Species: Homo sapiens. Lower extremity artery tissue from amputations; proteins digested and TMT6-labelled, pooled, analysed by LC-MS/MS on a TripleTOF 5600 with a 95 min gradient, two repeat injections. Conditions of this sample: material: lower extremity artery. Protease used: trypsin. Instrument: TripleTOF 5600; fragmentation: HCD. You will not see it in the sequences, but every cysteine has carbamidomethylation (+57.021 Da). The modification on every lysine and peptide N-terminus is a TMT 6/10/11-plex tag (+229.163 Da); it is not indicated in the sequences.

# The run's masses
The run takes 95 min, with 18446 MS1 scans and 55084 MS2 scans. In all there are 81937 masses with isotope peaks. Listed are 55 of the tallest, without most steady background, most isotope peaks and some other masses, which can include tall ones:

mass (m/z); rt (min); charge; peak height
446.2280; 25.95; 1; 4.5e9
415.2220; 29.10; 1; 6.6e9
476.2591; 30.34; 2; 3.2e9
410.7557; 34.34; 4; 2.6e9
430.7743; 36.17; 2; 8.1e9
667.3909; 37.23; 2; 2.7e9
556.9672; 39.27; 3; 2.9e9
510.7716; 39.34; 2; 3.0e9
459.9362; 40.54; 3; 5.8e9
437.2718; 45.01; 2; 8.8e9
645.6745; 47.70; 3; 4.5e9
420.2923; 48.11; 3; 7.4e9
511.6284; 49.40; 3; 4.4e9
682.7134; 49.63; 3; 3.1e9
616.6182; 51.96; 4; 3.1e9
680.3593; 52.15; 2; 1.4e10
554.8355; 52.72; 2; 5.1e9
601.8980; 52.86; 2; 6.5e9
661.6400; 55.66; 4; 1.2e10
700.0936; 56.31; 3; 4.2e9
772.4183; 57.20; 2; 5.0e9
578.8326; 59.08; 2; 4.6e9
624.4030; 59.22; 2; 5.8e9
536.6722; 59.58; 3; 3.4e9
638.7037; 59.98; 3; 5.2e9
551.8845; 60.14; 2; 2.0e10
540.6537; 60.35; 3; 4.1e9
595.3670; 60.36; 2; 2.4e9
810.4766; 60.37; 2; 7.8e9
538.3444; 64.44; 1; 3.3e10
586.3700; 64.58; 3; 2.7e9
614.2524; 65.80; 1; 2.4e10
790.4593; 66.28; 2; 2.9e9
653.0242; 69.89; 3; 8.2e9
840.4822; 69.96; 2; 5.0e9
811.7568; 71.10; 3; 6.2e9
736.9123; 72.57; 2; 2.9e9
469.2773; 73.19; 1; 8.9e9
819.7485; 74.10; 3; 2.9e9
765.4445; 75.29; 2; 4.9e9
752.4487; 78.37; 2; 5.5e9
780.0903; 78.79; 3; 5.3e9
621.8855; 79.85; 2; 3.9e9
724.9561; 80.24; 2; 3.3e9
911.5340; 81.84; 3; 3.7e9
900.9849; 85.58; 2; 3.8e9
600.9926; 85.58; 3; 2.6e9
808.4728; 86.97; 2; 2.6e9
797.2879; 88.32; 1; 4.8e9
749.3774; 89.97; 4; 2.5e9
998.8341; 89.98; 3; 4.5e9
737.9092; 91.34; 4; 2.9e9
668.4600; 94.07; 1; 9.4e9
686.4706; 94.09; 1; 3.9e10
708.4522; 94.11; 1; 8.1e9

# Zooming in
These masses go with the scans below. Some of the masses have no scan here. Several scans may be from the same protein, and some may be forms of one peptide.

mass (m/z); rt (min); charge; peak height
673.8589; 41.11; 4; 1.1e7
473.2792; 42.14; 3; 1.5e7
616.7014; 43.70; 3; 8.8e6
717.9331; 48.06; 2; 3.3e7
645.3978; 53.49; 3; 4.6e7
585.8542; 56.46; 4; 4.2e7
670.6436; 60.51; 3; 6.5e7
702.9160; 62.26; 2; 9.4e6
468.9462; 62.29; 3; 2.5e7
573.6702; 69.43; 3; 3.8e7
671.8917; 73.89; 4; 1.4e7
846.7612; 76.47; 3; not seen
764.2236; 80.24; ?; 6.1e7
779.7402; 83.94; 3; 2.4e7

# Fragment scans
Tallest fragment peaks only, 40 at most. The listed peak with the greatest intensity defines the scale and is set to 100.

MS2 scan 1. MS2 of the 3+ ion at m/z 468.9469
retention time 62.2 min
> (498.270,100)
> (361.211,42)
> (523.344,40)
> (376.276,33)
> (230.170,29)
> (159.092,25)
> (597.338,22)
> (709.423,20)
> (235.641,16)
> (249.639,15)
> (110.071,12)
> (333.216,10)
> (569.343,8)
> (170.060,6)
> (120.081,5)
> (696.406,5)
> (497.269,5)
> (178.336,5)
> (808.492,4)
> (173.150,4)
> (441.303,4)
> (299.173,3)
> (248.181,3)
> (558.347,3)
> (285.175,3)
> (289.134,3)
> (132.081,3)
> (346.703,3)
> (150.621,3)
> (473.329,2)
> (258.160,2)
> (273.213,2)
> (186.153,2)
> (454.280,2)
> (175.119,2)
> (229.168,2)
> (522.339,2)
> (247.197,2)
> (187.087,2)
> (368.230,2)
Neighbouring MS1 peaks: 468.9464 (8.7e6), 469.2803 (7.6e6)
Identified fragments: 376.276 [y1]; 523.344 [y2]; 709.423 [y3]; 808.492 [y4]; 454.280 [y5²⁺]; 361.211 [b1]; 498.270 [b2]; 249.639 [b2²⁺]; 597.338 [b3]; 299.173 [b3²⁺]; 696.406 [b4]; 346.703 [y3-NH3²⁺]; 333.216 [a1]; 569.343 [a3]; 110.071 [imm H]; 120.081 [imm F]; 159.092 [imm W]; 230.170 [tag ion]
Best hit: MHVVWFK
Estimated confidence: 99%
Runners-up: n/a

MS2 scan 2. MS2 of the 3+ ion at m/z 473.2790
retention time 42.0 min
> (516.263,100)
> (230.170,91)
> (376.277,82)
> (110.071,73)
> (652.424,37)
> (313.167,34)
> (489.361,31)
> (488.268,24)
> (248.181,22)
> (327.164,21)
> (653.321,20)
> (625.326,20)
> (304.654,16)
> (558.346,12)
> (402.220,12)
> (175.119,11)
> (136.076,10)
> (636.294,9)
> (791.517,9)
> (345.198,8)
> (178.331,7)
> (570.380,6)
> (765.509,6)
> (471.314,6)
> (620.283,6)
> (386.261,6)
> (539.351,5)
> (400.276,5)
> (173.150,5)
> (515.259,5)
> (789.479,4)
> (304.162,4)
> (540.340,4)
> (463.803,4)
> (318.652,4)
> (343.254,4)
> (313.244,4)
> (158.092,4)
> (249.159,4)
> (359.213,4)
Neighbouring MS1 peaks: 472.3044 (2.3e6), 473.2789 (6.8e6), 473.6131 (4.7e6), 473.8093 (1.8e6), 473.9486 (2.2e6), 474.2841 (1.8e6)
Identified fragments: 376.277 [y1]; 489.361 [y2]; 652.424 [y3]; 765.509 [y4]; 345.198 [b1]; 402.220 [b2]; 516.263 [b3]; 653.321 [b4]; 327.164 [b4²⁺]; 636.294 [b4-NH3]; 318.652 [b4-NH3²⁺]; 488.268 [a3]; 625.326 [a4]; 110.071 [imm H]; 136.076 [imm Y]; 230.170 [tag ion]
Best hit: DGNHLYLK
Estimated confidence: 99%
Runners-up: n/a

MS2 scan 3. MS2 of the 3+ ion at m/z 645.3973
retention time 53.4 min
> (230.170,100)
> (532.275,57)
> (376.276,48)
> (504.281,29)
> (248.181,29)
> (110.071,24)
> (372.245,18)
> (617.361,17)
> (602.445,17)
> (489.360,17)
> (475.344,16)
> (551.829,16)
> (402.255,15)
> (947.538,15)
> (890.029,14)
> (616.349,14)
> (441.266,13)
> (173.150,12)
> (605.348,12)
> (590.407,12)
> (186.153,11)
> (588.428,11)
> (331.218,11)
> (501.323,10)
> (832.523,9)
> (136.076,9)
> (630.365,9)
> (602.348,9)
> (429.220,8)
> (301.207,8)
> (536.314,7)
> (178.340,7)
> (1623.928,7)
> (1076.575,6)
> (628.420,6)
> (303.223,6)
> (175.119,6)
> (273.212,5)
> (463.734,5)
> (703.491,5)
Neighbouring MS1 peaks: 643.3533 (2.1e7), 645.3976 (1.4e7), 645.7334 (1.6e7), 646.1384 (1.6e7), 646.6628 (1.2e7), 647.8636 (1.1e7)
Identified fragments: 376.276 [y1]; 489.360 [y2]; 590.407 [y3]; 703.491 [y4]; 331.218 [b1]; 402.255 [b2]; 501.323 [b3]; 630.365 [b4]; 551.829 [b6²⁺]; 616.349 [b7²⁺]; 303.223 [a1]; 230.170 [tag ion]
Best hit: TAVEKDEITLK
Estimated confidence: 99%
Runners-up: n/a

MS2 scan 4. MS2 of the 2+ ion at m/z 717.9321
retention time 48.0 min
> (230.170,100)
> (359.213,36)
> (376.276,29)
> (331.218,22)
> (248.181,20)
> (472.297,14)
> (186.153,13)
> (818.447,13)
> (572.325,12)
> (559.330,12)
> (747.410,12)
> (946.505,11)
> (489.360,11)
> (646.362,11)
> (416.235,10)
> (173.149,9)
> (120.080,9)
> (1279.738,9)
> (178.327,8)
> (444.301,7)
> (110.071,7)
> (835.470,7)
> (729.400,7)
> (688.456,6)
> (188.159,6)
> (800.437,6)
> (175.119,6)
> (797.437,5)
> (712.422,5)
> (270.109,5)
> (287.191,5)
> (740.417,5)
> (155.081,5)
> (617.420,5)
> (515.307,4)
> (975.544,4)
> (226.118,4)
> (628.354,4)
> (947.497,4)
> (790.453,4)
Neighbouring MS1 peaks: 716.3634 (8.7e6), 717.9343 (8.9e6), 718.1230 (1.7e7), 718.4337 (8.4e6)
Identified fragments: 376.276 [y1]; 489.360 [y2]; 617.420 [y3]; 688.456 [y4]; 359.213 [b1]; 472.297 [b2]; 559.330 [b3]; 646.362 [b4]; 747.410 [b5]; 818.447 [b6]; 946.505 [b7]; 628.354 [b4-H2O]; 729.400 [b5-H2O]; 800.437 [b6-H2O]; 331.218 [a1]; 444.301 [a2]; 790.453 [a6]; 230.170 [tag ion]
Best hit: ELSSTAQLK
Estimated confidence: 99%
Runners-up: n/a

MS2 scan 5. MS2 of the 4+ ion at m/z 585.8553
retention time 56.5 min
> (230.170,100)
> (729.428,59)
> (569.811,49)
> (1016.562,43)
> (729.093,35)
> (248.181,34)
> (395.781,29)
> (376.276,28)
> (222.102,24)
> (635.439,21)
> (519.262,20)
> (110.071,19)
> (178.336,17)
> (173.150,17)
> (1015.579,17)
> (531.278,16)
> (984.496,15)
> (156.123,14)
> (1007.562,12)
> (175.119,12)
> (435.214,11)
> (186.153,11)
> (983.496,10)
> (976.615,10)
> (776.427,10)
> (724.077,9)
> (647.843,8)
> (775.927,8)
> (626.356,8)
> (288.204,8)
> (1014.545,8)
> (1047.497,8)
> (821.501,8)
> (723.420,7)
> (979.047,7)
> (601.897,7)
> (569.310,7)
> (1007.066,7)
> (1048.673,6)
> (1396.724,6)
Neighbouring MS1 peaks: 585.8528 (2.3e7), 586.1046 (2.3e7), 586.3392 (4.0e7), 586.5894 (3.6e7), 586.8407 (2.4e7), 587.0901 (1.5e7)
Identified fragments: 376.276 [y1]; 395.781 [y3²⁺]; 976.615 [y5]; 601.897 [y7²⁺]; 519.262 [b3]; 569.811 [b6²⁺]; 626.356 [b7²⁺]; 775.927 [b10²⁺]; 230.170 [tag ion]; 776.427 [b10²⁺ iso1]
Best hit: SSDKFDIIADGKK
Estimated confidence: 99%
Runners-up: n/a

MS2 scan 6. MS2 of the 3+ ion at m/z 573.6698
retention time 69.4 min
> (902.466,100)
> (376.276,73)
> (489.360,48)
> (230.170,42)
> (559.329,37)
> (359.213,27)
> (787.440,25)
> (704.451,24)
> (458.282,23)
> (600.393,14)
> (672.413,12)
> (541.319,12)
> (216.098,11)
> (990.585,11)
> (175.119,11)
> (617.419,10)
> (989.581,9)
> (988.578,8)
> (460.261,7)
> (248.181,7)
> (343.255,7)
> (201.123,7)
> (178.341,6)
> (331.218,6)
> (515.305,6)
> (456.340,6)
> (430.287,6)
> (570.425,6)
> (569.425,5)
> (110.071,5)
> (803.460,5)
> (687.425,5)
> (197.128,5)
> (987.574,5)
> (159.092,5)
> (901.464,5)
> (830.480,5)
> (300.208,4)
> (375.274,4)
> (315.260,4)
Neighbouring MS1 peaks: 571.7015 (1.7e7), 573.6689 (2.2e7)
Identified fragments: 376.276 [y1]; 489.360 [y2]; 617.419 [y3]; 704.451 [y4]; 359.213 [b1]; 458.282 [b2]; 559.329 [b3]; 672.413 [b4]; 787.440 [b5]; 902.466 [b6]; 600.393 [y3-NH3]; 687.425 [y4-NH3]; 541.319 [b3-H2O]; 331.218 [a1]; 430.287 [a2]; 201.123 [internal VT]; 216.098 [internal SQ]; 230.170 [tag ion]
Best hit: EVTLDDISQIK
Estimated confidence: 99%
Runners-up: n/a

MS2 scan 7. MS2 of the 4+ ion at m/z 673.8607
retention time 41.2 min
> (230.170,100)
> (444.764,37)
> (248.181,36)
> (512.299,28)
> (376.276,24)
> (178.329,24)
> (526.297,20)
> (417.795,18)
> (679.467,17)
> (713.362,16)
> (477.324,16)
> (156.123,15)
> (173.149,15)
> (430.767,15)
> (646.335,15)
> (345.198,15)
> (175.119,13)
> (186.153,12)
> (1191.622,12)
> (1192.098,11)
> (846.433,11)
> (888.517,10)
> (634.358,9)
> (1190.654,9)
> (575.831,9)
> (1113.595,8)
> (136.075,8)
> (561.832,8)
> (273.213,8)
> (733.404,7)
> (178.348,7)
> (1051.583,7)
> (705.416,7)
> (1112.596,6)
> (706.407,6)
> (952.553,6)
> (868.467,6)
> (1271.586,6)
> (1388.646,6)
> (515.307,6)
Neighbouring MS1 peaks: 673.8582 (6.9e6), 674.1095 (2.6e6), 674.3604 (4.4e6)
Identified fragments: 376.276 [y1]; 477.324 [y2]; 417.795 [y3²⁺]; 634.358 [y7²⁺]; 345.198 [b1]; 888.517 [b4]; 444.764 [b4²⁺]; 1051.583 [b5]; 526.297 [b5²⁺]; 575.831 [b6²⁺]; 713.362 [b8²⁺]; 136.075 [imm Y]; 230.170 [tag ion]
Best hit: DKGEYVCDCGTDKTK
Estimated confidence: 99%
Runners-up: n/a

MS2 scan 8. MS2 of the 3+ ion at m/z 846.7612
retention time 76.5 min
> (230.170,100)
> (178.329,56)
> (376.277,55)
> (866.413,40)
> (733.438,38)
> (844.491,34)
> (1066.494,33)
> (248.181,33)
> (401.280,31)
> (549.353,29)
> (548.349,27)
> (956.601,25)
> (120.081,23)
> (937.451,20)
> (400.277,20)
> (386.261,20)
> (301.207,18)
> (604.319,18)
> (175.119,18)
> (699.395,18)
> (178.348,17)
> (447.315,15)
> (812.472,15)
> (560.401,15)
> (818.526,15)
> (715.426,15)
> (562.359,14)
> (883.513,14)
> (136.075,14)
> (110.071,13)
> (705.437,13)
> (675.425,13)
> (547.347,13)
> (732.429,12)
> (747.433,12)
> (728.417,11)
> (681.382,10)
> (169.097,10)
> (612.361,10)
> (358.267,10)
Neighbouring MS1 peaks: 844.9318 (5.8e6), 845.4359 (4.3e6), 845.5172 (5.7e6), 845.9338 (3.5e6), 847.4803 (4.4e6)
Identified fragments: 376.277 [y1]; 562.359 [y2]; 747.433 [y4]; 844.491 [y5]; 604.319 [b4]; 866.413 [b6]; 937.451 [b7]; 1066.494 [b8]; 358.267 [y1-H2O]; 120.081 [imm F]; 230.170 [tag ion]
Best hit: ESASFDAEISEADIPGQWK
Estimated confidence: 90%
Runners-up: n/a
Probably mixed in: GVPESLASGEGAGAGLPALDLAK (3+), giving 386.261 [b2]; 447.315 [y2]; 560.401 [y3]; 612.361 [b4]; 675.425 [y4]; 699.395 [b5]; 812.472 [b6]; 883.513 [b7]; 956.601 [y7]

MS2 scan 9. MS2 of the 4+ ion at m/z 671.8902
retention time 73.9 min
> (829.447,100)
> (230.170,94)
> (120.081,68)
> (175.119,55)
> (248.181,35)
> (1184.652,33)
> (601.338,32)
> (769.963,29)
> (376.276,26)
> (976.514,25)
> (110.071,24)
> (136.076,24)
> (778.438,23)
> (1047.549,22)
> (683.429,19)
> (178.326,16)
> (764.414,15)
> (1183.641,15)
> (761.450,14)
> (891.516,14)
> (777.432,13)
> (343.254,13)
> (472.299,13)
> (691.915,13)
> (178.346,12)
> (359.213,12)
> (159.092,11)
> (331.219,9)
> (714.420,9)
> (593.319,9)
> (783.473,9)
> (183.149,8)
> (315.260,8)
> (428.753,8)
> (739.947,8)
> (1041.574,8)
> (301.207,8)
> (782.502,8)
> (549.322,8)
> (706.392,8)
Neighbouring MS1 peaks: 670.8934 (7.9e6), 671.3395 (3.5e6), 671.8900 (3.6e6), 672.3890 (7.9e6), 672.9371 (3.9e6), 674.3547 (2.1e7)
Identified fragments: 175.119 [y1]; 331.219 [y2]; 428.753 [y7²⁺]; 769.963 [y11²⁺]; 359.213 [b1]; 472.299 [b2]; 601.338 [b3]; 714.420 [b4]; 829.447 [b5]; 976.514 [b6]; 1047.549 [b7]; 761.450 [y11-NH3²⁺]; 683.429 [internal PLKD]; 782.502 [internal PLKDV]; 120.081 [imm F]; 230.170 [tag ion]
Best hit: EIELDFAVPLKDVTVPERR
Estimated confidence: 99%
Runners-up: n/a

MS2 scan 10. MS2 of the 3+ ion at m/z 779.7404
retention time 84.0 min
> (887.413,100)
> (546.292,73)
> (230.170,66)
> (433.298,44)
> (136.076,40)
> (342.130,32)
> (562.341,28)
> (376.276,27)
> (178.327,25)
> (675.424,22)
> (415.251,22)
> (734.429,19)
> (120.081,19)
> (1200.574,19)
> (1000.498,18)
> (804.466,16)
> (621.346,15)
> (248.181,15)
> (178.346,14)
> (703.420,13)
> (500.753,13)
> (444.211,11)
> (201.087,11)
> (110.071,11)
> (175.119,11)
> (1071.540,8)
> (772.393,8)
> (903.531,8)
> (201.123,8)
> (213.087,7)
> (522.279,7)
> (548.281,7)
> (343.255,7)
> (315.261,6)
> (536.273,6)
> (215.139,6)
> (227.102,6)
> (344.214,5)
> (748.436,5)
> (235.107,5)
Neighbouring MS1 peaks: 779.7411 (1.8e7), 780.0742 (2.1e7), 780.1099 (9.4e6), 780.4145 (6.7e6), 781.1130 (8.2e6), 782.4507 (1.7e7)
Identified fragments: 376.276 [y1]; 433.298 [y2]; 562.341 [y3]; 675.424 [y4]; 804.466 [y5]; 903.531 [y6]; 344.214 [b1]; 415.251 [b2]; 546.292 [b3]; 772.393 [b5]; 887.413 [b6]; 1000.498 [b7]; 1071.540 [b8]; 1200.574 [b9]; 201.087 [internal AE]; 227.102 [internal PE]; 235.107 [internal YA]; 342.130 [internal PED]; 136.076 [imm Y]; 230.170 [tag ion]
Best hit: NAMPEDIAEYAVEIEGK
Estimated confidence: 99%
Runners-up: n/a

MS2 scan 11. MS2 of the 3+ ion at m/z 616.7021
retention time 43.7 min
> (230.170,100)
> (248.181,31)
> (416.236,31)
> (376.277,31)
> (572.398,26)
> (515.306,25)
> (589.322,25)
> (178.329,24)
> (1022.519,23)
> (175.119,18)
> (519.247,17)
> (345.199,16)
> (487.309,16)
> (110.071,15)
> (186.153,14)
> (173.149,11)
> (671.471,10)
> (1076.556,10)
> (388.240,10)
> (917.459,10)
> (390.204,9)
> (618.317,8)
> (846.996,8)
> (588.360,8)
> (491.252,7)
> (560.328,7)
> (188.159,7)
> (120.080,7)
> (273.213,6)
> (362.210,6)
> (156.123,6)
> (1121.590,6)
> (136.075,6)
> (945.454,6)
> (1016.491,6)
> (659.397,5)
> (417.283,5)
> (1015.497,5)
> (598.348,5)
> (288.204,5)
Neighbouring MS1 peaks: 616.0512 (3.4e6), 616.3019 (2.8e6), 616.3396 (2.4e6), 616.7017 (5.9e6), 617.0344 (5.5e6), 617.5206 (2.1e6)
Identified fragments: 376.277 [y1]; 572.398 [y3]; 671.471 [y4]; 390.204 [b1]; 519.247 [b2]; 618.317 [b3]; 589.322 [b6²⁺]; 362.210 [a1]; 491.252 [a2]; 560.328 [internal SKD]; 659.397 [internal VSKD]; 230.170 [tag ion]
Best hit: CEVSKDVPVK
Estimated confidence: 99%
Runners-up: n/a

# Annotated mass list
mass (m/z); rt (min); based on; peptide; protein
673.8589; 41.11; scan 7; DKGEYVCDCGTDKTK; TTN
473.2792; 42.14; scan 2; DGNHLYLK; TTN
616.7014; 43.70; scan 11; CEVSKDVPVK; TTN
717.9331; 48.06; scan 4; ELSSTAQLK; TTN
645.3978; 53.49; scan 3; TAVEKDEITLK; TTN
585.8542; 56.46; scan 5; SSDKFDIIADGKK; TTN
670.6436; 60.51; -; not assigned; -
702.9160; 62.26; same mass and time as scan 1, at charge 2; MHVVWFK; TTN
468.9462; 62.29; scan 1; MHVVWFK; TTN
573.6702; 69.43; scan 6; EVTLDDISQIK; TTN
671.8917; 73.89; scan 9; EIELDFAVPLKDVTVPERR; TTN
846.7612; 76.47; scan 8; ESASFDAEISEADIPGQWK; TTN
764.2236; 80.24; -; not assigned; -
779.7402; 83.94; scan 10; NAMPEDIAEYAVEIEGK; TTN

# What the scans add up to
- Scans 1, 2, 3, 4, 5, 6, 7, 8, 9, 10 and 11: 11 peptides of Titin (TTN, Q8WZ42). These scans cover residues 12285-12292, 12295-12311, 12339-12357, 12410-12428, 12453-12465, 12529-12535, 12561-12571, 12576-12584, 12600-12620 and 12654-12668 of its 34350 residues.